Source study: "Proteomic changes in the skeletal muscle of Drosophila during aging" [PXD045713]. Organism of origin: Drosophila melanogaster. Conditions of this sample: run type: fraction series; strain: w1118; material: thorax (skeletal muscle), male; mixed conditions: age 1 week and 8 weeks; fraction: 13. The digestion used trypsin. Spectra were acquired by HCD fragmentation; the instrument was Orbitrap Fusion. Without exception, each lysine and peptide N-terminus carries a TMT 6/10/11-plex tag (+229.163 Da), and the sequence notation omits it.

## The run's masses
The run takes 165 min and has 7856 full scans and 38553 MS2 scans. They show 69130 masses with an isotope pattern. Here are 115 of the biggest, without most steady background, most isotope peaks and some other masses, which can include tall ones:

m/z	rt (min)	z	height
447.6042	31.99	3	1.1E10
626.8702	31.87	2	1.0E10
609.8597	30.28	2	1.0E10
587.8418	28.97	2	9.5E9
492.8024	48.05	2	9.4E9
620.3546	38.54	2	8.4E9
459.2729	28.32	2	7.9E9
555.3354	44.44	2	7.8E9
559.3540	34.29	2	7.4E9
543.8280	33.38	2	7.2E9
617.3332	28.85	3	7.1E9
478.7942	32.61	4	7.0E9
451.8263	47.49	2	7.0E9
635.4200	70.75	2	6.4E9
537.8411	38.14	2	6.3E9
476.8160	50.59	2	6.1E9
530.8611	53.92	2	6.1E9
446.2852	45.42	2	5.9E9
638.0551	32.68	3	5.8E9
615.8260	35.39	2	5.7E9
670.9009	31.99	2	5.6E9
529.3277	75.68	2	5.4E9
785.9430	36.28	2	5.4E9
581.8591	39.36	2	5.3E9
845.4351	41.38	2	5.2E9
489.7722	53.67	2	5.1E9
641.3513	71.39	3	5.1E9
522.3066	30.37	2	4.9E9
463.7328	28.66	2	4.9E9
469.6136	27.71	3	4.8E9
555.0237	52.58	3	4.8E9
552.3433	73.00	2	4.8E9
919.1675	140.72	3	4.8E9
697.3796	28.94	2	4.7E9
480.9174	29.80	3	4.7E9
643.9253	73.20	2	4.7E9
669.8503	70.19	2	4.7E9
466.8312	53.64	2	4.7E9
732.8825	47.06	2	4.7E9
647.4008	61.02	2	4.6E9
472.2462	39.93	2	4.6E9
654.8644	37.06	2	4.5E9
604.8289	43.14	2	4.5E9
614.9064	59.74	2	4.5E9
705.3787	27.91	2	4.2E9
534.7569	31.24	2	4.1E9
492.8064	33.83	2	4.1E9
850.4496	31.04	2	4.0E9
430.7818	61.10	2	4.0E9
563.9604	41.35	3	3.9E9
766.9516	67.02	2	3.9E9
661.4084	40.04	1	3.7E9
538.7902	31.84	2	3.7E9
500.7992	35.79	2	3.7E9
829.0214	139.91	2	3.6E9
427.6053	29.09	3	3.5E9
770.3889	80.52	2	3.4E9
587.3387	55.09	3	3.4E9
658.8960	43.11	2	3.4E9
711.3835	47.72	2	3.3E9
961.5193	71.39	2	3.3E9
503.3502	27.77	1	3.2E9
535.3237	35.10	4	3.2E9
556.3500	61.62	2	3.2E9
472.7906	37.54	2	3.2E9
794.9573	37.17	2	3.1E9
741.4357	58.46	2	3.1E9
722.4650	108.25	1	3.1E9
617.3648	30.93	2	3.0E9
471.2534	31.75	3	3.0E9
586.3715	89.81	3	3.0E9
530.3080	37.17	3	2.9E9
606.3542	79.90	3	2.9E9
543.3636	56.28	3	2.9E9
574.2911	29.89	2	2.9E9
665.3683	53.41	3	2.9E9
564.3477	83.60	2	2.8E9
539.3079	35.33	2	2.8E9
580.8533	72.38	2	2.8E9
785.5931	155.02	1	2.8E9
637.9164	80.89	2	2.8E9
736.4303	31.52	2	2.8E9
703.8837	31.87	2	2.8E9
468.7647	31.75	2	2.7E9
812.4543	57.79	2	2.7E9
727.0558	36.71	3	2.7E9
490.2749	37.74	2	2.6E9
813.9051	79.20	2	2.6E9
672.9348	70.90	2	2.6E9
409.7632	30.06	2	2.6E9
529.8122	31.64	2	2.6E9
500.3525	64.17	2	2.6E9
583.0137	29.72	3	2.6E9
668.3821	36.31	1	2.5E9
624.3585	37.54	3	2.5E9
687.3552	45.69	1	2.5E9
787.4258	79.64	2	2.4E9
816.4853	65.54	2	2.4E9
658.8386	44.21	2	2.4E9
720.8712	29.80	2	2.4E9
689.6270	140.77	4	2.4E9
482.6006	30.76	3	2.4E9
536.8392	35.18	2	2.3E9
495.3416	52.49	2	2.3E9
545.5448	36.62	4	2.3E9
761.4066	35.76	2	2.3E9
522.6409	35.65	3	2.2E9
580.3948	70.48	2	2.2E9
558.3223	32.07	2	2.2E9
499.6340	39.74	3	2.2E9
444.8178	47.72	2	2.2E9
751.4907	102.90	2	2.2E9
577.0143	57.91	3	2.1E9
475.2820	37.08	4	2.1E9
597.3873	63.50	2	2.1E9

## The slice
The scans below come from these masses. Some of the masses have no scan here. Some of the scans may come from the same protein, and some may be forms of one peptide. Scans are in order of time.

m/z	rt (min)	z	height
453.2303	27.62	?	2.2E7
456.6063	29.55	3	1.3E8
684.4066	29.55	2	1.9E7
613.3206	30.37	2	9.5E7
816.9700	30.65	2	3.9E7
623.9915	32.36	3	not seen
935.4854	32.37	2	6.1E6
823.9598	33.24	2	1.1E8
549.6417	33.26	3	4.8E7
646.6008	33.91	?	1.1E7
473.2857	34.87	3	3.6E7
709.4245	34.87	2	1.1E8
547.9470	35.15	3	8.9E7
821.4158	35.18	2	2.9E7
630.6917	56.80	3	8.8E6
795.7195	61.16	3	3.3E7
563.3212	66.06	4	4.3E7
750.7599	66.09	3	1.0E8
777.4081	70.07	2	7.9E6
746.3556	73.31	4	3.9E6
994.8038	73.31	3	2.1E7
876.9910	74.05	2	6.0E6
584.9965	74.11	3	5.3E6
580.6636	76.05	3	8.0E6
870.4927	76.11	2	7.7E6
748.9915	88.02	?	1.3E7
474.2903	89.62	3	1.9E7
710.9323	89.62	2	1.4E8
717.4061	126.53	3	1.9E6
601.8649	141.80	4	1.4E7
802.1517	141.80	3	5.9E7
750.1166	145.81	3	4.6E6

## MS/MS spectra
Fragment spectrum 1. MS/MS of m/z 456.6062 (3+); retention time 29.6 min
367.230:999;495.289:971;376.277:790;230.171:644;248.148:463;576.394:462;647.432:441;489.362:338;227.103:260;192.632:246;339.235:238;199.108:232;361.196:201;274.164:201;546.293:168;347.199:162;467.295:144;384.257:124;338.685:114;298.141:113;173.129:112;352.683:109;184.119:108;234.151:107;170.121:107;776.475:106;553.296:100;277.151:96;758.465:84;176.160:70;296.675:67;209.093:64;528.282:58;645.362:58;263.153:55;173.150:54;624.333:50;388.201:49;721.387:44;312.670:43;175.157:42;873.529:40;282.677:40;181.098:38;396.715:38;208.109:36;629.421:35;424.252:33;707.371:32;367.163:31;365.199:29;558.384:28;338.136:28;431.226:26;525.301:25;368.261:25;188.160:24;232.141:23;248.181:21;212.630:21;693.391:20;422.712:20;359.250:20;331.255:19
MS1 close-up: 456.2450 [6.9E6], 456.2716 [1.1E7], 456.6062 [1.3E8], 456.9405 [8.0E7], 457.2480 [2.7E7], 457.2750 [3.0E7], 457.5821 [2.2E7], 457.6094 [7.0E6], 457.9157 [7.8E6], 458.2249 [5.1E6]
Assignments: 376.277 -> y1, 489.362 -> y2, 576.394 -> y3, 647.432 -> y4, 776.475 -> y5, 873.529 -> y6, 367.230 -> b1, 184.119 -> b1 2+, 495.289 -> b2, 248.148 -> b2 2+, 296.675 -> b3 2+, 721.387 -> b4, 361.196 -> b4 2+, 396.715 -> b5 2+, 359.250 -> y1-NH3, 558.384 -> y3-H2O, 629.421 -> y4-H2O, 758.465 -> y5-H2O, 352.683 -> b4-NH3 2+, 388.201 -> b5-NH3 2+, 431.226 -> b6-H2O 2+, 339.235 -> a1, 467.295 -> a2, 693.391 -> a4, 199.108 -> PE-CO internal, 209.093 -> PE-H2O internal, 227.103 -> PE internal, 298.141 -> PEA internal, 230.171 -> tag ion
Sequence: HQPEASLK (high)
Source protein: IP06473p (Dmel\CG14130, Q9VTP1)

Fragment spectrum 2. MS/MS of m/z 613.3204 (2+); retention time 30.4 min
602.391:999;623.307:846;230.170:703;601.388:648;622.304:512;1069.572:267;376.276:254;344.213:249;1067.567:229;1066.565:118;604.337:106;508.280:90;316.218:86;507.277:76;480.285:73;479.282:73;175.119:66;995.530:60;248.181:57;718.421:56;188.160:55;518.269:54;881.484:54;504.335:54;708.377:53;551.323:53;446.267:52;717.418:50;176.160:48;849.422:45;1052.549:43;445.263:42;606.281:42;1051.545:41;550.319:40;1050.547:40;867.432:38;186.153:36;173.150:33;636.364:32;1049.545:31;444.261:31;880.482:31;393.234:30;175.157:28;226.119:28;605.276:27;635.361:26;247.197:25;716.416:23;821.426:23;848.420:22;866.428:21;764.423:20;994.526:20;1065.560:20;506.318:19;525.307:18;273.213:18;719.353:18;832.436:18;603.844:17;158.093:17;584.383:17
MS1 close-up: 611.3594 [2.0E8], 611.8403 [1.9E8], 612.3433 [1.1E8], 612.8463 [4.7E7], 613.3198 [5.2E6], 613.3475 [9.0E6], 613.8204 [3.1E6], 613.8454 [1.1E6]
Assignments: no assignments
Sequence: no peptide assigned

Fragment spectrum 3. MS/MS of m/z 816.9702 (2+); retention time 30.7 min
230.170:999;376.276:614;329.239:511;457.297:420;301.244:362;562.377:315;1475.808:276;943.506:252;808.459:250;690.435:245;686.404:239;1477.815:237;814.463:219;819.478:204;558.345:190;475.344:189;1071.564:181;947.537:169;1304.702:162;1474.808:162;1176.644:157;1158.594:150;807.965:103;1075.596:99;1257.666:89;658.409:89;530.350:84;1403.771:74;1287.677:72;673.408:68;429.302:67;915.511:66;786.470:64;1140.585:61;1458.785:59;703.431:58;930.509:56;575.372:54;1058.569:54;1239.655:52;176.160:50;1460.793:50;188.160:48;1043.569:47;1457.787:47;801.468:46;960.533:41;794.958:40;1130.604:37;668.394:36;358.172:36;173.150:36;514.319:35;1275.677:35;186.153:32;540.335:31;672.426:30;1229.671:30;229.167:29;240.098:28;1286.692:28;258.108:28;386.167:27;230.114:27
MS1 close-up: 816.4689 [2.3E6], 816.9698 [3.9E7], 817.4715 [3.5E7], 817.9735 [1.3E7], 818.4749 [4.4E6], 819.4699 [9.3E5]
Assignments: 376.276 -> y1, 475.344 -> y2, 562.377 -> y3, 690.435 -> y4, 819.478 -> y5, 947.537 -> y6, 1075.596 -> y7, 1176.644 -> y8, 1304.702 -> y9, 329.239 -> b1, 457.297 -> b2, 558.345 -> b3, 686.404 -> b4, 814.463 -> b5, 943.506 -> b6, 1071.564 -> b7, 1158.594 -> b8, 1257.666 -> b9, 672.426 -> y4-H2O, 673.408 -> y4-NH3, 801.468 -> y5-H2O, 930.509 -> y6-NH3, 1058.569 -> y7-NH3, 1286.692 -> y9-H2O, 1287.677 -> y9-NH3, 540.335 -> b3-H2O, 668.394 -> b4-H2O, 1140.585 -> b8-H2O, 1239.655 -> b9-H2O, 301.244 -> a1, 429.302 -> a2, 530.350 -> a3, 658.409 -> a4, 786.470 -> a5, 915.511 -> a6, 1043.569 -> a7, 1130.604 -> a8, 1229.671 -> a9, 807.965 -> parent-H2O 2+, 808.459 -> parent-NH3 2+, 230.114 -> QT internal, 240.098 -> QE-H2O internal, 258.108 -> QE internal, 358.172 -> QTQ internal, 386.167 -> QQE internal, 230.170 -> tag ion
Sequence: VQTQQEQSVK (high)
Source protein: Peroxisomal biogenesis factor 3 (Pex3, Q9VUL8)

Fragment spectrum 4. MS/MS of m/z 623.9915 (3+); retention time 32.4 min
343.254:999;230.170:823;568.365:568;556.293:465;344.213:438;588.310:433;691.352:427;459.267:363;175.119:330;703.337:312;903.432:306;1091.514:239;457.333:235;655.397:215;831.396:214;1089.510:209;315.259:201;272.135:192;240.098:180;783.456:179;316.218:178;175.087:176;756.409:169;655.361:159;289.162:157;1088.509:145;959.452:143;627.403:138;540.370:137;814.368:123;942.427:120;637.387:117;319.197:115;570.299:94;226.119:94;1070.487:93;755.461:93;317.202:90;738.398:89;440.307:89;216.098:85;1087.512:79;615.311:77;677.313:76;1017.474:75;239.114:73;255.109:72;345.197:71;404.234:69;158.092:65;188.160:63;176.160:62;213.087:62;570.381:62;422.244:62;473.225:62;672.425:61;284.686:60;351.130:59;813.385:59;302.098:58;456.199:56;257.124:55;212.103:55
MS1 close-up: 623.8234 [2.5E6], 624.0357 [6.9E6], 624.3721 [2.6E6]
Assignments: 175.119 -> y1, 289.162 -> y2, 459.267 -> y4, 588.310 -> y5, 703.337 -> y6, 831.396 -> y7, 959.452 -> y8, 1087.512 -> y9, 343.254 -> b1, 440.307 -> b2, 568.365 -> b3, 655.397 -> b4, 783.456 -> b5, 158.092 -> y1-NH3, 272.135 -> y2-NH3, 570.299 -> y5-H2O, 813.385 -> y7-H2O, 814.368 -> y7-NH3, 942.427 -> y8-NH3, 1070.487 -> y9-NH3, 637.387 -> b4-H2O, 315.259 -> a1, 540.370 -> a3, 627.403 -> a4, 755.461 -> a5, 216.098 -> QS internal, 226.119 -> PQ internal, 257.124 -> QQ internal, 302.098 -> DEG internal, 230.170 -> tag ion
Sequence: LPQSQQQQDEGLNR (high)
Source protein: Ubiquitin carboxyl-terminal hydrolase 30 homolog (Usp30, Q9W462)

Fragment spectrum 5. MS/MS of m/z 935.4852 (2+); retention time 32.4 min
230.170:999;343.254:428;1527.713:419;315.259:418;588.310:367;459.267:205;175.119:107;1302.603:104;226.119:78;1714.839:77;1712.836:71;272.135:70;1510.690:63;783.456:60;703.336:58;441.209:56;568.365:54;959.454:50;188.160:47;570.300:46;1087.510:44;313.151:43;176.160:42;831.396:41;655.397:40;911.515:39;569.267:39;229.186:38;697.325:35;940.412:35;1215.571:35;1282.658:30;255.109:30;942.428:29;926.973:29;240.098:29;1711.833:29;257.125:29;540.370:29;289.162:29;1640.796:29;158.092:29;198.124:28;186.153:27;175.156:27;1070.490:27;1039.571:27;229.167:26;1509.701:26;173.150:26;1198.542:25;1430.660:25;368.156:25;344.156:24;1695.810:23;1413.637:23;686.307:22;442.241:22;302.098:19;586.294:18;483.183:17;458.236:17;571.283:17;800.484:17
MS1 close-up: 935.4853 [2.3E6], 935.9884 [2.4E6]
Same neutral mass as scan 4, at another charge and at about the same time. Recurring here: scan 4's y1, y2, y4, y5, y6, y7, y8 and y9.
Assignments: 175.119 -> y1, 289.162 -> y2, 459.267 -> y4, 588.310 -> y5, 703.336 -> y6, 831.396 -> y7, 959.454 -> y8, 1087.510 -> y9, 1215.571 -> y10, 1302.603 -> y11, 1430.660 -> y12, 1527.713 -> y13, 343.254 -> b1, 568.365 -> b3, 655.397 -> b4, 783.456 -> b5, 911.515 -> b6, 1039.571 -> b7, 1282.658 -> b9, 158.092 -> y1-NH3, 272.135 -> y2-NH3, 442.241 -> y4-NH3, 570.300 -> y5-H2O, 571.283 -> y5-NH3, 686.307 -> y6-NH3, 942.428 -> y8-NH3, 1070.490 -> y9-NH3, 1198.542 -> y10-NH3, 1413.637 -> y12-NH3, 1509.701 -> y13-H2O, 1510.690 -> y13-NH3, 315.259 -> a1, 540.370 -> a3, 926.973 -> parent-NH3 2+, 198.124 -> PQ-CO internal, 226.119 -> PQ internal, 257.125 -> QQ internal, 302.098 -> DEG internal, 313.151 -> PQS internal, 344.156 -> QSQ internal, 441.209 -> PQSQ internal, 569.267 -> PQSQQ internal, 697.325 -> PQSQQQ internal, 230.170 -> tag ion
Sequence: LPQSQQQQDEGLNR (high)
Source protein: Ubiquitin carboxyl-terminal hydrolase 30 homolog (Usp30, Q9W462)

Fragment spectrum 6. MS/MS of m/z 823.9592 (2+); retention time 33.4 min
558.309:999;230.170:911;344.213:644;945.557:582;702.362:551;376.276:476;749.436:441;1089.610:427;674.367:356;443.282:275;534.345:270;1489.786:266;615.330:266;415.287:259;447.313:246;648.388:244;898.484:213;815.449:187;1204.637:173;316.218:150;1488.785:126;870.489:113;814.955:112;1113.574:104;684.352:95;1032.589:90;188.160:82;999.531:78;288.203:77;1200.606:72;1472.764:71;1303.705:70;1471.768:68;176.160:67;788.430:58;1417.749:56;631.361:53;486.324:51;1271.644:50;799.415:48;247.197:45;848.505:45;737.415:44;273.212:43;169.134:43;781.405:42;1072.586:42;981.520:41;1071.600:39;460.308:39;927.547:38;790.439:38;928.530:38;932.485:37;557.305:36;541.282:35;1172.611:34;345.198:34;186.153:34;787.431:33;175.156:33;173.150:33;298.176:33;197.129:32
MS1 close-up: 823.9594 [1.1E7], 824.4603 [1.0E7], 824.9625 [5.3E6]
Assignments: 376.276 -> y1, 447.313 -> y2, 534.345 -> y3, 648.388 -> y4, 749.436 -> y5, 848.505 -> y6, 945.557 -> y7, 1032.589 -> y8, 1089.610 -> y9, 1204.637 -> y10, 1303.705 -> y11, 344.213 -> b1, 443.282 -> b2, 558.309 -> b3, 615.330 -> b4, 702.362 -> b5, 799.415 -> b6, 898.484 -> b7, 999.531 -> b8, 1113.574 -> b9, 1200.606 -> b10, 1271.644 -> b11, 631.361 -> y4-NH3, 927.547 -> y7-H2O, 928.530 -> y7-NH3, 1071.600 -> y9-H2O, 1072.586 -> y9-NH3, 541.282 -> b3-NH3, 684.352 -> b5-H2O, 781.405 -> b6-H2O, 981.520 -> b8-H2O, 316.218 -> a1, 415.287 -> a2, 674.367 -> a5, 870.489 -> a7, 1172.611 -> a10, 814.955 -> parent-H2O 2+, 815.449 -> parent-NH3 2+, 169.134 -> PV-CO internal, 197.129 -> PV internal, 298.176 -> PVT internal, 230.170 -> tag ion
Sequence: NVDGSPVTNSAK (high)
Source protein: CD109 antigen (Tep2, Q9NFV7)

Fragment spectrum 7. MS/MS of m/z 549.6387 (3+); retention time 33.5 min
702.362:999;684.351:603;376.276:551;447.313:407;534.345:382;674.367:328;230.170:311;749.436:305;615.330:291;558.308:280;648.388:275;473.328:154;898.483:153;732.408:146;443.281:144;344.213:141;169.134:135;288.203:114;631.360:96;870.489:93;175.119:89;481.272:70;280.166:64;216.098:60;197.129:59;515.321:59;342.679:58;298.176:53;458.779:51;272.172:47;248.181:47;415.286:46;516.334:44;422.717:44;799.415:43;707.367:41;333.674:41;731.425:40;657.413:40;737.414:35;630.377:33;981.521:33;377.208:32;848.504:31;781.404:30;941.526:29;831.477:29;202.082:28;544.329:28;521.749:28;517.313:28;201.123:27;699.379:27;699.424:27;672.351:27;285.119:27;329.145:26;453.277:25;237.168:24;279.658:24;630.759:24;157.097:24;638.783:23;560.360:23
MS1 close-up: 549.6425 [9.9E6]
Same neutral mass as scan 6, at another charge and at about the same time. Shared peaks include scan 6's b6, b7, y1, y2, y3, y4, y5 and y6.
Assignments: 376.276 -> y1, 447.313 -> y2, 534.345 -> y3, 648.388 -> y4, 749.436 -> y5, 848.504 -> y6, 344.213 -> b1, 443.281 -> b2, 558.308 -> b3, 615.330 -> b4, 702.362 -> b5, 799.415 -> b6, 898.483 -> b7, 516.334 -> y3-H2O, 517.313 -> y3-NH3, 630.377 -> y4-H2O, 631.360 -> y4-NH3, 731.425 -> y5-H2O, 732.408 -> y5-NH3, 831.477 -> y6-NH3, 684.351 -> b5-H2O, 781.404 -> b6-H2O, 981.521 -> b8-H2O, 415.286 -> a2, 674.367 -> a5, 870.489 -> a7, 169.134 -> PV-CO internal, 197.129 -> PV internal, 201.123 -> VT internal, 202.082 -> NS internal, 216.098 -> TN internal, 280.166 -> PVT-H2O internal, 298.176 -> PVT internal, 230.170 -> tag ion
Sequence: NVDGSPVTNSAK (fairly high)
Source protein: CD109 antigen (Tep2, Q9NFV7)

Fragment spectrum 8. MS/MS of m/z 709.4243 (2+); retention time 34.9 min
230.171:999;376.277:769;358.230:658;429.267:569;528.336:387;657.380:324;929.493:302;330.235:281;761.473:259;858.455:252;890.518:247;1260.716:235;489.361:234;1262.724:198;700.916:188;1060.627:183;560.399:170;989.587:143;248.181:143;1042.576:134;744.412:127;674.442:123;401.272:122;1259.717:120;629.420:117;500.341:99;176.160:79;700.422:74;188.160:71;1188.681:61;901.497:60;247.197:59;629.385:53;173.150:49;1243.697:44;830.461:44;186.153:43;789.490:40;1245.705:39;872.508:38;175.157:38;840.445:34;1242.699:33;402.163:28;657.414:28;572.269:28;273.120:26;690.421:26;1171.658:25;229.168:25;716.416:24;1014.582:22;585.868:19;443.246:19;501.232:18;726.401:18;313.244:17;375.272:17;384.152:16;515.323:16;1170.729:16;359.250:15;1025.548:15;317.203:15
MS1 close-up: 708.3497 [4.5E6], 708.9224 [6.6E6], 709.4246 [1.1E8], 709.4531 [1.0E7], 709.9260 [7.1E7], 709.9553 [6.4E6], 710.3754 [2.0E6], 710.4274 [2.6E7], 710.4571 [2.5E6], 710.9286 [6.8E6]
Assignments: 376.277 -> y1, 489.361 -> y2, 560.399 -> y3, 674.442 -> y4, 761.473 -> y5, 890.518 -> y6, 989.587 -> y7, 1060.627 -> y8, 358.230 -> b1, 429.267 -> b2, 528.336 -> b3, 657.380 -> b4, 744.412 -> b5, 858.455 -> b6, 929.493 -> b7, 1042.576 -> b8, 359.250 -> y1-NH3, 657.414 -> y4-NH3, 872.508 -> y6-H2O, 726.401 -> b5-H2O, 840.445 -> b6-H2O, 1025.548 -> b8-NH3, 330.235 -> a1, 401.272 -> a2, 500.341 -> a3, 629.385 -> a4, 716.416 -> a5, 830.461 -> a6, 901.497 -> a7, 1014.582 -> a8, 700.422 -> parent-H2O 2+, 700.916 -> parent-NH3 2+, 273.120 -> SNA internal, 402.163 -> ESNA internal, 230.171 -> tag ion
Sequence: QAVESNAIK (high)
Source protein: IP06473p (Dmel\CG14130, Q9VTP1)

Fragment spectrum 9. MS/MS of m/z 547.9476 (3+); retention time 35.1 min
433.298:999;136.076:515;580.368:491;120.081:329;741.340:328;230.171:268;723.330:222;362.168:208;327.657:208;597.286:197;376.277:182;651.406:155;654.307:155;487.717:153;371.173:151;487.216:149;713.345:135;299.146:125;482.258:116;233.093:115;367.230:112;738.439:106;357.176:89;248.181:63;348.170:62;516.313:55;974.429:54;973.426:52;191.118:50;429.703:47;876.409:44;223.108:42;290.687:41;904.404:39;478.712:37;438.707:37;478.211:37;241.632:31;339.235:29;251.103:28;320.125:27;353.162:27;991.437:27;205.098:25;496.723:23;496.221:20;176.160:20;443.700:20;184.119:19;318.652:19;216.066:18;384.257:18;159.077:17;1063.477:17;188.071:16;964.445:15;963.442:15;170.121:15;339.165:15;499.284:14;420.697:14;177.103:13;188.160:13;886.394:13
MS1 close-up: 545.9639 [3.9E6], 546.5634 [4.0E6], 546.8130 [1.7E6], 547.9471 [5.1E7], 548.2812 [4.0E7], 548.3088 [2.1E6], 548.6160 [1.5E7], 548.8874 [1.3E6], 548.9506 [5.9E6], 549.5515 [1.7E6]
Assignments: 376.277 -> y1, 433.298 -> y2, 580.368 -> y3, 290.687 -> y3 2+, 651.406 -> y4, 738.439 -> y5, 367.230 -> b1, 184.119 -> b1 2+, 482.258 -> b2, 241.632 -> b2 2+, 597.286 -> b3, 299.146 -> b3 2+, 654.307 -> b4, 327.657 -> b4 2+, 741.340 -> b5, 371.173 -> b5 2+, 904.404 -> b6, 991.437 -> b7, 496.221 -> b7 2+, 318.652 -> b4-H2O 2+, 723.330 -> b5-H2O, 362.168 -> b5-H2O 2+, 886.394 -> b6-H2O, 443.700 -> b6-H2O 2+, 973.426 -> b7-H2O, 487.216 -> b7-H2O 2+, 339.235 -> a1, 713.345 -> a5, 876.409 -> a6, 963.442 -> a7, 159.077 -> SA internal, 177.103 -> FG-CO internal, 205.098 -> FG internal, 223.108 -> SY-CO internal, 233.093 -> SY-H2O internal, 251.103 -> SY internal, 120.081 -> immonium F, 136.076 -> immonium Y, 230.171 -> tag ion, 487.717 -> b7-H2O 2+ isotope, 496.723 -> b7 2+ isotope, 964.445 -> a7 isotope, 974.429 -> b7-H2O isotope
Sequence: HDDGSYSAFGK (high)
Source protein: CD109 antigen (Tep2, Q9NFV7)

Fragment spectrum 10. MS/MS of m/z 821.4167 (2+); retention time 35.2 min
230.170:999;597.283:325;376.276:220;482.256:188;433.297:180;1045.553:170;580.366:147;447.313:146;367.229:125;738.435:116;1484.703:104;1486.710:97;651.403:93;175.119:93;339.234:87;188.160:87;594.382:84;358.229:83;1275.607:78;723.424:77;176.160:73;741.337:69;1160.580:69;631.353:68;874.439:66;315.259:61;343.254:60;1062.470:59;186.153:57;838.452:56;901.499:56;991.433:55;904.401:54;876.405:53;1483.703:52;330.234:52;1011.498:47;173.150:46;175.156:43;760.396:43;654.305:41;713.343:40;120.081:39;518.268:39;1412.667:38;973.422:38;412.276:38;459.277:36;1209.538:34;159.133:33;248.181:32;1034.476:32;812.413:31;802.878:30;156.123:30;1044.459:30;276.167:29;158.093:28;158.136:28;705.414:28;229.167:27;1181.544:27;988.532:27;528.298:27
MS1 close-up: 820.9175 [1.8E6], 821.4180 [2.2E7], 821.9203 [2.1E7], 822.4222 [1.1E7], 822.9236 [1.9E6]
Same neutral mass as scan 9, at another charge and at about the same time. Shared peaks include that scan's b5, b6, b7, y1, y2, y3, y4 and y5.
Assignments: 376.276 -> y1, 433.297 -> y2, 580.366 -> y3, 651.403 -> y4, 738.435 -> y5, 901.499 -> y6, 988.532 -> y7, 1045.553 -> y8, 1160.580 -> y9, 1275.607 -> y10, 367.229 -> b1, 482.256 -> b2, 597.283 -> b3, 654.305 -> b4, 741.337 -> b5, 904.401 -> b6, 991.433 -> b7, 1062.470 -> b8, 1209.538 -> b9, 973.422 -> b7-H2O, 1044.459 -> b8-H2O, 339.234 -> a1, 713.343 -> a5, 876.405 -> a6, 1034.476 -> a8, 1181.544 -> a9, 812.413 -> parent-H2O 2+, 120.081 -> immonium F, 230.170 -> tag ion
Sequence: HDDGSYSAFGK (high)
Source protein: CD109 antigen (Tep2, Q9NFV7)

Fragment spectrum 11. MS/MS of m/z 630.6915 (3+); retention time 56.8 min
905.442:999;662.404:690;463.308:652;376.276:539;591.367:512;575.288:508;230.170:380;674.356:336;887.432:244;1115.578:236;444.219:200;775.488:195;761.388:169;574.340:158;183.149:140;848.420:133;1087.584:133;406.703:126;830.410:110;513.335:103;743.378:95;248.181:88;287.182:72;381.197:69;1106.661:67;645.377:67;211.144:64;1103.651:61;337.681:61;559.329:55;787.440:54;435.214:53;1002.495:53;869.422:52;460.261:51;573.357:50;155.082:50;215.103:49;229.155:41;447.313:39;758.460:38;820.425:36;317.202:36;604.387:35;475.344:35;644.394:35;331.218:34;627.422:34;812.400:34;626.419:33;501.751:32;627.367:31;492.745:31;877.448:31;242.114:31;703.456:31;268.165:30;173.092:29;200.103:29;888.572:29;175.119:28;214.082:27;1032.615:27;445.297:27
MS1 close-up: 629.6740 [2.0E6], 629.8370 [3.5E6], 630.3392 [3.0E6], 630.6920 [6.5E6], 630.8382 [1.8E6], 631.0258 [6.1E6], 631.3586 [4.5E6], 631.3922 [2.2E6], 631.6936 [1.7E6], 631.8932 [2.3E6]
Assignments: 376.276 -> y1, 463.308 -> y2, 591.367 -> y3, 662.404 -> y4, 775.488 -> y5, 888.572 -> y6, 331.218 -> b1, 460.261 -> b2, 575.288 -> b3, 674.356 -> b4, 761.388 -> b5, 848.420 -> b6, 905.442 -> b7, 1002.495 -> b8, 1115.578 -> b9, 445.297 -> y2-H2O, 573.357 -> y3-H2O, 574.340 -> y3-NH3, 287.182 -> y3-H2O 2+, 644.394 -> y4-H2O, 645.377 -> y4-NH3, 758.460 -> y5-NH3, 743.378 -> b5-H2O, 830.410 -> b6-H2O, 887.432 -> b7-H2O, 820.425 -> a6, 877.448 -> a7, 1087.584 -> a9, 155.082 -> GP internal, 183.149 -> PL-CO internal, 200.103 -> AQ internal, 211.144 -> PL internal, 215.103 -> DV internal, 242.114 -> SGP internal, 268.165 -> GPL internal, 230.170 -> tag ion
Sequence: TEDVSSGPLLAQSK (high)
Source protein: Lamin-B receptor (LBR, Q8MLV1)

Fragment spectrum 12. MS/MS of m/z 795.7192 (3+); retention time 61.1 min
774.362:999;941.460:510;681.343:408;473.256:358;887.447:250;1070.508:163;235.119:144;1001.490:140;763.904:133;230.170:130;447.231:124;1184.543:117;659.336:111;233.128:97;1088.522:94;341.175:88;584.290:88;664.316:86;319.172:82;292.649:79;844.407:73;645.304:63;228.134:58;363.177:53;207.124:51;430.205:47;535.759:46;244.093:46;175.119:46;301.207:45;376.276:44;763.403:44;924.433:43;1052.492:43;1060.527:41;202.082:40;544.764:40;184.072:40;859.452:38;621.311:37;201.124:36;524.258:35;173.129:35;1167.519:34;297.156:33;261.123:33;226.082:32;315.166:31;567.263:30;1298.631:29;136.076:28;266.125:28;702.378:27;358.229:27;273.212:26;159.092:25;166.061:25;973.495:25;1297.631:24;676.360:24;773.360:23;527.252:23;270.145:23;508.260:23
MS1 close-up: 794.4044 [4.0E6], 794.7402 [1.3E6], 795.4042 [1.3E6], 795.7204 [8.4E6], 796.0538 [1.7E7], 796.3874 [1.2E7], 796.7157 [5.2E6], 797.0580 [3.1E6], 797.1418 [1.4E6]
Assignments: 175.119 -> y1, 319.172 -> y3, 447.231 -> y4, 584.290 -> y5, 292.649 -> y5 2+, 681.343 -> y6, 341.175 -> y6 2+, 844.407 -> y7, 941.460 -> y8, 1070.508 -> y9, 535.759 -> y9 2+, 1184.543 -> y10, 1297.631 -> y11, 301.207 -> b1, 358.229 -> b2, 473.256 -> b3, 659.336 -> b4, 774.362 -> b5, 887.447 -> b6, 1001.490 -> b7, 1088.522 -> b8, 430.205 -> y4-NH3, 567.263 -> y5-NH3, 664.316 -> y6-NH3, 924.433 -> y8-NH3, 1052.492 -> y9-H2O, 1167.519 -> y10-NH3, 1298.631 -> b10-NH3, 273.212 -> a1, 859.452 -> a6, 973.495 -> a7, 1060.527 -> a8, 173.129 -> SL-CO internal, 184.072 -> NS-H2O internal, 201.124 -> SL internal, 202.082 -> NS internal, 207.124 -> PH-CO internal, 226.082 -> NE-H2O internal, 228.134 -> LN internal, 233.128 -> PY-CO internal, 235.119 -> PH internal, 244.093 -> NE internal, 261.123 -> PY internal, 266.125 -> HQ internal, 297.156 -> LNS-H2O internal, 315.166 -> LNS internal, 363.177 -> PHQ internal, 136.076 -> immonium Y, 159.092 -> immonium W, 230.170 -> tag ion
Sequence: AGDWDLNSLNEPYPHQGSR (high)
Source protein: GH02222p (CG8586, Q8MSK6)

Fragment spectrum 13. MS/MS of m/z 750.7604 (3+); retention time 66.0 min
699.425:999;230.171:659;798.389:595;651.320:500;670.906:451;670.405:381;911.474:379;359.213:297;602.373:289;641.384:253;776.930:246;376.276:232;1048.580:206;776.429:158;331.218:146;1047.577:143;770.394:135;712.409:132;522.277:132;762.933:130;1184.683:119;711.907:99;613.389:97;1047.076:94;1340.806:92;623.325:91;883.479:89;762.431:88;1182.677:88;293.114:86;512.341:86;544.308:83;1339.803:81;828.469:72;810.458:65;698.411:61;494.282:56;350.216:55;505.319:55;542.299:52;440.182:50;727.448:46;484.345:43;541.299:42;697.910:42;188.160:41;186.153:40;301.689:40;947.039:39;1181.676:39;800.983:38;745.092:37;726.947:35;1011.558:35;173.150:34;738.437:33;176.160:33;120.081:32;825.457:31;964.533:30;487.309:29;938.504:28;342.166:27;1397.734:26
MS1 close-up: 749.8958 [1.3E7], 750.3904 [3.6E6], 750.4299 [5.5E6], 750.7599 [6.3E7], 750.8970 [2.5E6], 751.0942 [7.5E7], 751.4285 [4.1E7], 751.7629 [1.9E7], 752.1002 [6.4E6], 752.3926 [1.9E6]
Assignments: 376.276 -> y1, 505.319 -> y2, 602.373 -> y3, 301.689 -> y3 2+, 699.425 -> y4, 350.216 -> y4 2+, 828.469 -> y5, 1339.803 -> y8, 670.405 -> y8 2+, 726.947 -> y9 2+, 359.213 -> b1, 522.277 -> b2, 651.320 -> b3, 798.389 -> b4, 911.474 -> b5, 711.907 -> b8 2+, 776.429 -> b9 2+, 487.309 -> y2-H2O, 810.458 -> y5-H2O, 331.218 -> a1, 494.282 -> a2, 623.325 -> a3, 770.394 -> a4, 883.479 -> a5, 745.092 -> parent-NH3 3+, 293.114 -> YE internal, 440.182 -> YEF internal, 512.341 -> PGK internal, 641.384 -> PGKE internal, 738.437 -> PGKEP internal, 120.081 -> immonium F, 230.171 -> tag ion, 670.906 -> y8 2+ isotope, 712.409 -> b8 2+ isotope, 727.448 -> y9 2+ isotope, 776.930 -> b9 2+ isotope, 1340.806 -> y8 isotope
Sequence: EYEFIPGKEPPEK (high)
Source protein: LD39232p2 (Dmel\CG43346, M9NEW0)

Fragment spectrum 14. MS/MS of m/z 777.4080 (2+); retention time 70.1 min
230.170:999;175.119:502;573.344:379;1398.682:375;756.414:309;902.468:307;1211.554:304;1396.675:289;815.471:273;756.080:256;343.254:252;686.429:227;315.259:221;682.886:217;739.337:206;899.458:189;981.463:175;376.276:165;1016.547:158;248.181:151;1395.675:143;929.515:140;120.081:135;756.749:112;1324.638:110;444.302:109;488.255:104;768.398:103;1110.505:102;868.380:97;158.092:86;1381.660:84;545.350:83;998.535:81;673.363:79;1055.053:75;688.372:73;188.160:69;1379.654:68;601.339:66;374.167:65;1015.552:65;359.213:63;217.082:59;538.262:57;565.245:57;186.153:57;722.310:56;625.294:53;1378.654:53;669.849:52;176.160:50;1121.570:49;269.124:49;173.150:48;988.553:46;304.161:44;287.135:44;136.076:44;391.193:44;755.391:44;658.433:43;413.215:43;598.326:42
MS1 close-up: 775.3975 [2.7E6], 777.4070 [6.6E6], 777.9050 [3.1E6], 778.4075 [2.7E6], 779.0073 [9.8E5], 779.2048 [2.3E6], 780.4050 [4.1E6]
Assignments: 175.119 -> y1, 304.161 -> y2, 391.193 -> y3, 538.262 -> y4, 625.294 -> y5, 739.337 -> y6, 868.380 -> y7, 981.463 -> y8, 1110.505 -> y9, 1211.554 -> y10, 343.254 -> b1, 444.302 -> b2, 573.344 -> b3, 686.429 -> b4, 815.471 -> b5, 929.515 -> b6, 1016.547 -> b7, 158.092 -> y1-NH3, 287.135 -> y2-NH3, 374.167 -> y3-NH3, 722.310 -> y6-NH3, 998.535 -> b7-H2O, 315.259 -> a1, 545.350 -> a3, 658.433 -> a4, 988.553 -> a7, 768.398 -> parent-H2O 2+, 217.082 -> SE internal, 120.081 -> immonium F, 230.170 -> tag ion
Sequence: LTEIENSFSER (high)
Source protein: AT10315p (CG4213, Q8MSP0)

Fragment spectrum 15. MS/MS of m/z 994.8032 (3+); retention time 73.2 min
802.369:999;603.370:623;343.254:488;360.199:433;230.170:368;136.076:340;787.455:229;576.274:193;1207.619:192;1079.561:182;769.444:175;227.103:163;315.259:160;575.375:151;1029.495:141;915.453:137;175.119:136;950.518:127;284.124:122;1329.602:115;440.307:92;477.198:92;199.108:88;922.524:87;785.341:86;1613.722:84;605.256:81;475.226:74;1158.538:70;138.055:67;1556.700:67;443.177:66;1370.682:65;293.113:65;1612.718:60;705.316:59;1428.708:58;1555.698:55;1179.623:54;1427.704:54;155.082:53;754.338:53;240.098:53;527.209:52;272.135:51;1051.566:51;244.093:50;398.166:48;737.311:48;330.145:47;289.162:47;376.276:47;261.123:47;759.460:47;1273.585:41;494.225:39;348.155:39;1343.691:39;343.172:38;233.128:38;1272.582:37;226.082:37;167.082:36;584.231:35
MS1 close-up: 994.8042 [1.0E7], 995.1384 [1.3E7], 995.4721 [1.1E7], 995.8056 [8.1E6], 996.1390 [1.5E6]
Assignments: 175.119 -> y1, 289.162 -> y2, 360.199 -> y3, 475.226 -> y4, 576.274 -> y5, 705.316 -> y6, 802.369 -> y7, 915.453 -> y8, 1029.495 -> y9, 1158.538 -> y10, 1272.582 -> y11, 1329.602 -> y12, 1555.698 -> y14, 1612.718 -> y15, 343.254 -> b1, 440.307 -> b2, 603.370 -> b3, 787.455 -> b5, 950.518 -> b6, 1079.561 -> b7, 1207.619 -> b8, 1370.682 -> b9, 1427.704 -> b10, 272.135 -> y2-NH3, 343.172 -> y3-NH3, 785.341 -> y7-NH3, 769.444 -> b5-H2O, 315.259 -> a1, 575.375 -> a3, 759.460 -> a5, 922.524 -> a6, 1051.566 -> a7, 1179.623 -> a8, 155.082 -> GP internal, 199.108 -> PE-CO internal, 226.082 -> NE-H2O internal, 227.103 -> PE internal, 233.128 -> PY-CO internal, 244.093 -> NE internal, 261.123 -> PY internal, 284.124 -> GPE internal, 293.113 -> YE internal, 330.145 -> YPS-H2O internal, 348.155 -> YPS internal, 398.166 -> PEGN internal, 443.177 -> PETD internal, 477.198 -> PSYE internal, 527.209 -> PEGNE internal, 584.231 -> YEQY internal, 605.256 -> PSYEQ internal, 737.311 -> PYPSYE internal, 136.076 -> immonium Y, 230.170 -> tag ion, 1273.585 -> y11 isotope, 1428.708 -> b10 isotope, 1556.700 -> y14 isotope, 1613.722 -> y15 isotope
Sequence: LPYPSYEQYGPEGNENLPETDANR (high)
Source protein: Glutactin (Glt, P33438)

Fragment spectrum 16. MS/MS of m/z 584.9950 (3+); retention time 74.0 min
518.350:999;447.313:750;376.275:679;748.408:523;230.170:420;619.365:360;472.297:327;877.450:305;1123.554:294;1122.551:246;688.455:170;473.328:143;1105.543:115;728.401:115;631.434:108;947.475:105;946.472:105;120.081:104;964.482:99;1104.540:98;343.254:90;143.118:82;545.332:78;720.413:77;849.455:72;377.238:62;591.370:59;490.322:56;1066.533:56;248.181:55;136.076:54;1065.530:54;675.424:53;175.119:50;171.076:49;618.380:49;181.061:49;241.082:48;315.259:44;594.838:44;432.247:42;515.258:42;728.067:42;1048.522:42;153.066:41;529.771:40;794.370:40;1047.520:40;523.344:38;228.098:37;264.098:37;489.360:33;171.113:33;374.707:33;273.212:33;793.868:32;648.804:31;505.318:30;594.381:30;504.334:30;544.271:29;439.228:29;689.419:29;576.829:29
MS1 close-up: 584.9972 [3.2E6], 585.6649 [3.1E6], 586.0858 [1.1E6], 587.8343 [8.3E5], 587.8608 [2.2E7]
Assignments: 376.275 -> y1, 447.313 -> y2, 518.350 -> y3, 631.434 -> y4, 688.455 -> y5, 343.254 -> b1, 472.297 -> b2, 619.365 -> b3, 748.408 -> b4, 877.450 -> b5, 964.482 -> b6, 1065.530 -> b7, 1122.551 -> b8, 946.472 -> b6-H2O, 1047.520 -> b7-H2O, 1104.540 -> b8-H2O, 315.259 -> a1, 591.370 -> a3, 720.413 -> a4, 849.455 -> a5, 143.118 -> GI-CO internal, 171.113 -> GI internal, 120.081 -> immonium F, 230.170 -> tag ion, 947.475 -> b6-H2O isotope, 1048.522 -> b7-H2O isotope, 1066.533 -> b7 isotope, 1105.543 -> b8-H2O isotope, 1123.554 -> b8 isotope
Sequence: LEFEESTGIAAK (fairly high)
Source protein: LD12396p (CG5515, Q95RT3)

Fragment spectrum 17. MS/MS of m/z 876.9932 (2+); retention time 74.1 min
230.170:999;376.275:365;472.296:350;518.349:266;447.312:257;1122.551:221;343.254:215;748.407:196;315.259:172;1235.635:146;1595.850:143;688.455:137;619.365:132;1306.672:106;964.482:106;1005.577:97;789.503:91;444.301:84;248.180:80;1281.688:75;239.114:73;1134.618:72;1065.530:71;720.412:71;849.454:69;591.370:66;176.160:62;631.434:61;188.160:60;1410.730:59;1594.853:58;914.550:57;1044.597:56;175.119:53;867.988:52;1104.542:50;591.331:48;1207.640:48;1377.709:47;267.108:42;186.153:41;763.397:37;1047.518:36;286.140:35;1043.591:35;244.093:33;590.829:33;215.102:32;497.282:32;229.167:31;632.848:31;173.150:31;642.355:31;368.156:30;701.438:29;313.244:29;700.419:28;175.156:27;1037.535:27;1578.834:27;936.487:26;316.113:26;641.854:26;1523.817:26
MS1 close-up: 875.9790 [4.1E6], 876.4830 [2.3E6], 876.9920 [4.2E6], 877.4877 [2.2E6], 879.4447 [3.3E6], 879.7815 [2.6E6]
The same neutral mass as scan 16, in a different charge state and at about the same time. Shared peaks include scan 16's b6, b7, b8, y1, y2, y3, y4 and y5.
Assignments: 376.275 -> y1, 447.312 -> y2, 518.349 -> y3, 631.434 -> y4, 688.455 -> y5, 789.503 -> y6, 1005.577 -> y8, 1134.618 -> y9, 1281.688 -> y10, 1410.730 -> y11, 343.254 -> b1, 472.296 -> b2, 619.365 -> b3, 748.407 -> b4, 964.482 -> b6, 1065.530 -> b7, 1122.551 -> b8, 1235.635 -> b9, 1306.672 -> b10, 1377.709 -> b11, 1047.518 -> b7-H2O, 1104.542 -> b8-H2O, 315.259 -> a1, 444.301 -> a2, 591.370 -> a3, 720.412 -> a4, 936.487 -> a6, 1037.535 -> a7, 1207.640 -> a9, 867.988 -> parent-H2O 2+, 230.170 -> tag ion
Sequence: LEFEESTGIAAK (high)
Source protein: LD12396p (CG5515, Q95RT3)

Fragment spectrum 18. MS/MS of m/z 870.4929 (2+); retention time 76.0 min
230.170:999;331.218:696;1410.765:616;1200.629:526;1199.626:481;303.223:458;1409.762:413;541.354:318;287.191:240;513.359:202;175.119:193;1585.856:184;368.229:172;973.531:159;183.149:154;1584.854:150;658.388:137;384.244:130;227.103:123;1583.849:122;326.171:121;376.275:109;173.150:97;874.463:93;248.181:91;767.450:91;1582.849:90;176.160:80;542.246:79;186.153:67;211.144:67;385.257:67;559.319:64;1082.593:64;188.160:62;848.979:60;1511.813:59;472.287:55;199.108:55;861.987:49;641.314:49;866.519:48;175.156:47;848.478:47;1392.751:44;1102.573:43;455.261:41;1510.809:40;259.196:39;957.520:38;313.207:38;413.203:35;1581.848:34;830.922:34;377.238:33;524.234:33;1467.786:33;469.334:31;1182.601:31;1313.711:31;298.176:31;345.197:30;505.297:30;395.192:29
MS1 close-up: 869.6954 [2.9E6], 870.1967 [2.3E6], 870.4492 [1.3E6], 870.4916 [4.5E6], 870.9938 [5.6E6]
Assignments: 175.119 -> y1, 385.257 -> y3, 472.287 -> y4, 559.319 -> y5, 658.388 -> y6, 874.463 -> y8, 973.531 -> y9, 1102.573 -> y10, 1199.626 -> y11, 1409.762 -> y13, 331.218 -> b1, 541.354 -> b3, 767.450 -> b5, 866.519 -> b6, 1082.593 -> b8, 368.229 -> y3-NH3, 455.261 -> y4-NH3, 1182.601 -> y11-NH3, 303.223 -> a1, 513.359 -> a3, 183.149 -> PI-CO internal, 199.108 -> PE-CO internal, 211.144 -> PI internal, 227.103 -> PE internal, 298.176 -> SPI internal, 326.171 -> PEV internal, 413.203 -> PEVS internal, 542.246 -> PEVSE internal, 641.314 -> PEVSEV internal, 230.170 -> tag ion, 1200.629 -> y11 isotope, 1410.765 -> y13 isotope
Sequence: TPIPEVSEVSSPIR (high)
Source protein: Lamin-B receptor (LBR, Q8MLV1)

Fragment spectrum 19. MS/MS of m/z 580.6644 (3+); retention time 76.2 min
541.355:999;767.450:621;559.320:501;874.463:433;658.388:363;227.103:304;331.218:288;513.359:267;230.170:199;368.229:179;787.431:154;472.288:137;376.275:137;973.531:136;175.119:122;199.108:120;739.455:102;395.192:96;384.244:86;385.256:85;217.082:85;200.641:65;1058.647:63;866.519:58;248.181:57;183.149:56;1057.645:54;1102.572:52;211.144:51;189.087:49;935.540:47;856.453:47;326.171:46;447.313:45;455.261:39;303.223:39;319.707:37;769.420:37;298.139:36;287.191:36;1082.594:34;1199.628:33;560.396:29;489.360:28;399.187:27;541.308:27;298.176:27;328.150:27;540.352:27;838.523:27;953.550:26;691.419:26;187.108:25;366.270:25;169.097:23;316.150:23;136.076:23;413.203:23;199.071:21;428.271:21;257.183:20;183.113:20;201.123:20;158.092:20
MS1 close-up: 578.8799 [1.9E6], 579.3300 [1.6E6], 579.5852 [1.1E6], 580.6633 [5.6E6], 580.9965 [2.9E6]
The same neutral mass as scan 18, in a different charge state and at about the same time. Shared peaks include that scan's y3, y4, y5, y6, y8, y9, y10 and y11.
Assignments: 175.119 -> y1, 385.256 -> y3, 472.288 -> y4, 559.320 -> y5, 658.388 -> y6, 787.431 -> y7, 874.463 -> y8, 973.531 -> y9, 1102.572 -> y10, 1199.628 -> y11, 331.218 -> b1, 428.271 -> b2, 541.355 -> b3, 767.450 -> b5, 866.519 -> b6, 953.550 -> b7, 1082.594 -> b8, 158.092 -> y1-NH3, 368.229 -> y3-NH3, 455.261 -> y4-NH3, 541.308 -> y5-H2O, 769.420 -> y7-H2O, 856.453 -> y8-H2O, 935.540 -> b7-H2O, 303.223 -> a1, 513.359 -> a3, 739.455 -> a5, 838.523 -> a6, 169.097 -> VS-H2O internal, 183.149 -> PI-CO internal, 187.108 -> VS internal, 189.087 -> SE-CO internal, 199.071 -> SE-H2O internal, 199.108 -> PE-CO internal, 211.144 -> PI internal, 217.082 -> SE internal, 227.103 -> PE internal, 298.139 -> EVS-H2O internal, 298.176 -> SPI internal, 316.150 -> EVS internal, 326.171 -> PEV internal, 413.203 -> PEVS internal, 230.170 -> tag ion
Sequence: TPIPEVSEVSSPIR (high)
Source protein: Lamin-B receptor (LBR, Q8MLV1)

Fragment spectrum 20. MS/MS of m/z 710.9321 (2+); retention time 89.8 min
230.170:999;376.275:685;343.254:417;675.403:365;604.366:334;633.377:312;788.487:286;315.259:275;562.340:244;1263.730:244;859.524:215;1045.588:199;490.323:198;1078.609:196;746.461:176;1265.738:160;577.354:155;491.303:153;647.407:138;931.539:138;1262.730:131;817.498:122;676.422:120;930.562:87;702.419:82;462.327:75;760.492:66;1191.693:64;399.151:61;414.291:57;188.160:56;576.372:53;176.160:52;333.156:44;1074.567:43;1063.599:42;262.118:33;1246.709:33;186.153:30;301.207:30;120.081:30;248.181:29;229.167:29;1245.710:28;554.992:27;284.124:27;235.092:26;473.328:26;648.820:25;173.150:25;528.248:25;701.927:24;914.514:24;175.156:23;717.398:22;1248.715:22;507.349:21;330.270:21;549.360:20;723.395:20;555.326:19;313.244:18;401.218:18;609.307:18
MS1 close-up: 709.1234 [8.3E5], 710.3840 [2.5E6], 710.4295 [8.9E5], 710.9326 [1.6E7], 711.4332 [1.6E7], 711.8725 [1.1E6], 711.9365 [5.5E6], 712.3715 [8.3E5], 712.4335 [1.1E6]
Assignments: 376.275 -> y1, 491.303 -> y2, 562.340 -> y3, 633.377 -> y4, 746.461 -> y5, 817.498 -> y6, 931.539 -> y7, 1078.609 -> y8, 343.254 -> b1, 490.323 -> b2, 604.366 -> b3, 675.403 -> b4, 788.487 -> b5, 859.524 -> b6, 930.562 -> b7, 1045.588 -> b8, 914.514 -> y7-NH3, 315.259 -> a1, 462.327 -> a2, 576.372 -> a3, 647.407 -> a4, 760.492 -> a5, 701.927 -> parent-H2O 2+, 702.419 -> parent-NH3 2+, 262.118 -> FN internal, 333.156 -> FNA internal, 120.081 -> immonium F, 230.170 -> tag ion
Sequence: LFNALAADK (high)
Source protein: Signal peptidase complex subunit 2 (Spase25, Q9VYY2)

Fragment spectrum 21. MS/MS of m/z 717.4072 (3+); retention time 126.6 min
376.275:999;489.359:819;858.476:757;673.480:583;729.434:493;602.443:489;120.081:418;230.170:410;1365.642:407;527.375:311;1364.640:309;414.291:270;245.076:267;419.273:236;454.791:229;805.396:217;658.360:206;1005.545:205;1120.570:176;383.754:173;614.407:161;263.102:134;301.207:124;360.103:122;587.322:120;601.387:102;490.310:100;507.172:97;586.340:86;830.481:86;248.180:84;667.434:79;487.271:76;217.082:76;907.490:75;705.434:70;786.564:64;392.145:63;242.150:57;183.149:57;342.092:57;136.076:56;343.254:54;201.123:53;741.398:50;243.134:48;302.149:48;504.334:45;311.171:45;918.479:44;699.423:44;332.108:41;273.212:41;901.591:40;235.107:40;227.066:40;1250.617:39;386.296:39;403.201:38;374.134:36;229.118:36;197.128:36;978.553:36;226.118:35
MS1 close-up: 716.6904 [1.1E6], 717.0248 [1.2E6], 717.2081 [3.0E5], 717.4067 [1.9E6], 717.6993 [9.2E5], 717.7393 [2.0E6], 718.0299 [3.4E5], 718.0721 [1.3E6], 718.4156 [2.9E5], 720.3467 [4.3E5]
Assignments: 376.275 -> y1, 489.359 -> y2, 602.443 -> y3, 673.480 -> y4, 786.564 -> y5, 901.591 -> y6, 301.207 -> b1, 414.291 -> b2, 527.375 -> b3, 614.407 -> b4, 729.434 -> b5, 858.476 -> b6, 1005.545 -> b7, 1120.570 -> b8, 1364.640 -> b10, 273.212 -> a1, 386.296 -> a2, 830.481 -> a6, 201.123 -> LS internal, 217.082 -> DE-CO internal, 227.066 -> DE-H2O internal, 229.118 -> DI internal, 235.107 -> FD-CO internal, 245.076 -> DE internal, 263.102 -> FD internal, 332.108 -> SDE internal, 342.092 -> DED-H2O internal, 360.103 -> DED internal, 374.134 -> DEF-H2O internal, 392.145 -> DEF internal, 507.172 -> DEFD internal, 120.081 -> immonium F, 230.170 -> tag ion, 1365.642 -> b10 isotope
Sequence: AILSDEFDEDIALIK (high)
Source protein: LD07624p (Dmel\CG10927, Q7K157)

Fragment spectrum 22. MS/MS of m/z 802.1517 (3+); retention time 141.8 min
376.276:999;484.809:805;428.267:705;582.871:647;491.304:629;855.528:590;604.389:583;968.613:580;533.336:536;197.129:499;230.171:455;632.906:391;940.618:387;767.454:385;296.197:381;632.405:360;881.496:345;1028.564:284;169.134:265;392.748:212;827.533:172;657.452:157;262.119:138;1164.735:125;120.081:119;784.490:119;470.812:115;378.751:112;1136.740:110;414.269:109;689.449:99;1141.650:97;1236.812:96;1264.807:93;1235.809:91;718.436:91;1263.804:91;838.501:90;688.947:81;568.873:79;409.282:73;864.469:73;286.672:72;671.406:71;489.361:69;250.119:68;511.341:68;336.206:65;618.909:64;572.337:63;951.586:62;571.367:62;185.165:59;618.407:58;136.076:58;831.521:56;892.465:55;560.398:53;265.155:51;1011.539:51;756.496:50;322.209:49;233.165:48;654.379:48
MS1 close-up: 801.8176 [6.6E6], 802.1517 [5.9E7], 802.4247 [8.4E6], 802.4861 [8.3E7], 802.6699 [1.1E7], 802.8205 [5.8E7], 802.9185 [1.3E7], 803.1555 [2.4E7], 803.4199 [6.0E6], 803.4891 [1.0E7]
Assignments: 376.276 -> y1, 491.304 -> y2, 604.389 -> y3, 767.454 -> y4, 881.496 -> y5, 1028.564 -> y6, 1141.650 -> y7, 572.337 -> b3, 286.672 -> b3 2+, 671.406 -> b4, 336.206 -> b4 2+, 784.490 -> b5, 392.748 -> b5 2+, 855.528 -> b6, 428.267 -> b6 2+, 968.613 -> b7, 484.809 -> b7 2+, 533.336 -> b8 2+, 1164.735 -> b9, 582.871 -> b9 2+, 1263.804 -> b10, 632.405 -> b10 2+, 688.947 -> b11 2+, 864.469 -> y5-NH3, 1011.539 -> y6-NH3, 654.379 -> b4-NH3, 838.501 -> b6-NH3, 951.586 -> b7-NH3, 756.496 -> a5, 827.533 -> a6, 940.618 -> a7, 1136.740 -> a9, 1235.809 -> a10, 169.134 -> PV-CO internal, 197.129 -> PV internal, 262.119 -> FN internal, 296.197 -> PVV internal, 409.282 -> IPVV internal, 120.081 -> immonium F, 136.076 -> immonium Y, 230.171 -> tag ion, 632.906 -> b10 2+ isotope, 689.449 -> b11 2+ isotope, 1236.812 -> a10 isotope, 1264.807 -> b10 isotope
Sequence: RGEVIAIPVVIFNYLDK (high)
Source protein: CD109 antigen (Tep2, Q9NFV7)

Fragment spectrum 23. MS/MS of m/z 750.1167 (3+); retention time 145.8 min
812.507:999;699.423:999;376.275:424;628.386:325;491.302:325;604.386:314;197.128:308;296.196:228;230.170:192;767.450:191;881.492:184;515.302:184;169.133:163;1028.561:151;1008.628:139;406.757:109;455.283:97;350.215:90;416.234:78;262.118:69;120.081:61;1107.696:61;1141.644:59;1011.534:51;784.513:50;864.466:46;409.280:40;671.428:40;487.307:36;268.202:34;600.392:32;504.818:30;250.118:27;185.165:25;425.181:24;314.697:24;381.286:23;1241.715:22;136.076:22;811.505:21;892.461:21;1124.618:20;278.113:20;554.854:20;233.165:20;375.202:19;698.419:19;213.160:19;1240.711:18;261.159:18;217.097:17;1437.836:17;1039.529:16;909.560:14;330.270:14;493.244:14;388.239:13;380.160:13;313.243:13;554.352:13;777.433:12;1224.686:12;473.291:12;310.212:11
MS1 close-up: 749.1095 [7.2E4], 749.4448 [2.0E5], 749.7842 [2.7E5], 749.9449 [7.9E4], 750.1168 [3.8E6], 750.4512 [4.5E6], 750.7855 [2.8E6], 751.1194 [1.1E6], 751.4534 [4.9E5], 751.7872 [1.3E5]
Relative to scan 22, the neutral mass is about 156.11 Da lighter. Recurring here: scan 22's y1, y2, y3, y4, y5, y6 and y7. Shifted by that mass: that scan's b3 to 416.234 (b2 here), b4 to 515.302 (b3 here), b5 to 628.386 (b4 here), b6 to 699.423 (b5 here), b7 to 812.507 (b6 here).
Assignments: 376.275 -> y1, 491.302 -> y2, 604.386 -> y3, 767.450 -> y4, 881.492 -> y5, 1028.561 -> y6, 1141.644 -> y7, 1240.711 -> y8, 416.234 -> b2, 515.302 -> b3, 628.386 -> b4, 699.423 -> b5, 812.507 -> b6, 909.560 -> b7, 1008.628 -> b8, 1107.696 -> b9, 473.291 -> y2-H2O, 864.466 -> y5-NH3, 1011.534 -> y6-NH3, 1124.618 -> y7-NH3, 388.239 -> a2, 487.307 -> a3, 600.392 -> a4, 671.428 -> a5, 784.513 -> a6, 169.133 -> PV-CO internal, 185.165 -> VI-CO internal, 197.128 -> PV internal, 213.160 -> VI internal, 233.165 -> IF-CO internal, 250.118 -> NY-CO internal, 261.159 -> IF internal, 262.118 -> FN internal, 278.113 -> NY internal, 296.196 -> PVV internal, 310.212 -> IPV internal, 375.202 -> IFN internal, 409.280 -> IPVV internal, 425.181 -> FNY internal, 120.081 -> immonium F, 136.076 -> immonium Y, 230.170 -> tag ion, 1241.715 -> y8 isotope
Sequence: GEVIAIPVVIFNYLDK (high)
Source protein: CD109 antigen (Tep2, Q9NFV7)

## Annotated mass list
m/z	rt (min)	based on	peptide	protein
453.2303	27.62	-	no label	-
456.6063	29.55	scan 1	HQPEASLK	IP06473p (Q9VTP1)
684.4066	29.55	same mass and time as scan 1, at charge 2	HQPEASLK	IP06473p (Q9VTP1)
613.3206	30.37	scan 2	no label	-
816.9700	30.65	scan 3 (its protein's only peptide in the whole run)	VQTQQEQSVK	Pex3 (rests on one peptide)
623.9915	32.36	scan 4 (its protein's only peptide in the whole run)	LPQSQQQQDEGLNR	Usp30 (rests on one peptide)
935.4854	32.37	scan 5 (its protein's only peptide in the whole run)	LPQSQQQQDEGLNR	Usp30 (rests on one peptide)
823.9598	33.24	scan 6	NVDGSPVTNSAK	Tep2
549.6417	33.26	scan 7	NVDGSPVTNSAK	Tep2
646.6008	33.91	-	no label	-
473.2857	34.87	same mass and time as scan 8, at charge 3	QAVESNAIK	IP06473p (Q9VTP1)
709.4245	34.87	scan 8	QAVESNAIK	IP06473p (Q9VTP1)
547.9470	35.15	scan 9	HDDGSYSAFGK	Tep2
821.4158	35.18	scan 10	HDDGSYSAFGK	Tep2
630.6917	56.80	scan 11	TEDVSSGPLLAQSK	LBR
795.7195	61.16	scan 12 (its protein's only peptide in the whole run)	AGDWDLNSLNEPYPHQGSR	GH02222p (Q8MSK6) (rests on one peptide)
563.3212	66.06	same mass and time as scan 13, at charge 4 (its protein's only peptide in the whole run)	EYEFIPGKEPPEK	LD39232p2 (M9NEW0) (rests on one peptide)
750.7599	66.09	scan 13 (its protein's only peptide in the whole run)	EYEFIPGKEPPEK	LD39232p2 (M9NEW0) (rests on one peptide)
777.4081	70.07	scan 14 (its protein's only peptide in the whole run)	LTEIENSFSER	AT10315p (Q8MSP0) (rests on one peptide)
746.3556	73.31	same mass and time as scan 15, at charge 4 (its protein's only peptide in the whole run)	LPYPSYEQYGPEGNENLPETDANR	Glt (rests on one peptide)
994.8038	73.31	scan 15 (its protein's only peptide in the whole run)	LPYPSYEQYGPEGNENLPETDANR	Glt (rests on one peptide)
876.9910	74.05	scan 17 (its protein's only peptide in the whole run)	LEFEESTGIAAK	LD12396p (Q95RT3) (rests on one peptide)
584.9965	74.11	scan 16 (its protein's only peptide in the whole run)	LEFEESTGIAAK	LD12396p (Q95RT3) (rests on one peptide)
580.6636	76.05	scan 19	TPIPEVSEVSSPIR	LBR
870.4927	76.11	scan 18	TPIPEVSEVSSPIR	LBR
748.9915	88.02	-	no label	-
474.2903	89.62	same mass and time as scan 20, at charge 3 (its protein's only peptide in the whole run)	LFNALAADK	Spase25 (rests on one peptide)
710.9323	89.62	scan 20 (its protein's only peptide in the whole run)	LFNALAADK	Spase25 (rests on one peptide)
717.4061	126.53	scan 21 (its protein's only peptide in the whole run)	AILSDEFDEDIALIK	LD07624p (Q7K157) (rests on one peptide)
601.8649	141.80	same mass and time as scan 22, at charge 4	RGEVIAIPVVIFNYLDK	Tep2
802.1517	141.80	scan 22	RGEVIAIPVVIFNYLDK	Tep2
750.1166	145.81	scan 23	GEVIAIPVVIFNYLDK	Tep2

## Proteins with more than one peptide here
- Scans 1 and 8: 2 peptides of IP06473p (Dmel\CG14130, Q9VTP1). These scans cover residues 20-28 and 192-199 of its 255 residues.
- Scans 6, 7, 9, 10, 22 and 23: 4 peptides of CD109 antigen (Tep2, Q9NFV7). These scans cover residues 355-366, 758-774 and 971-981 of its 1420 residues.
- Scans 11, 18 and 19: 2 peptides of Lamin-B receptor (LBR, Q8MLV1). These scans cover residues 36-49 and 135-148 of its 741 residues.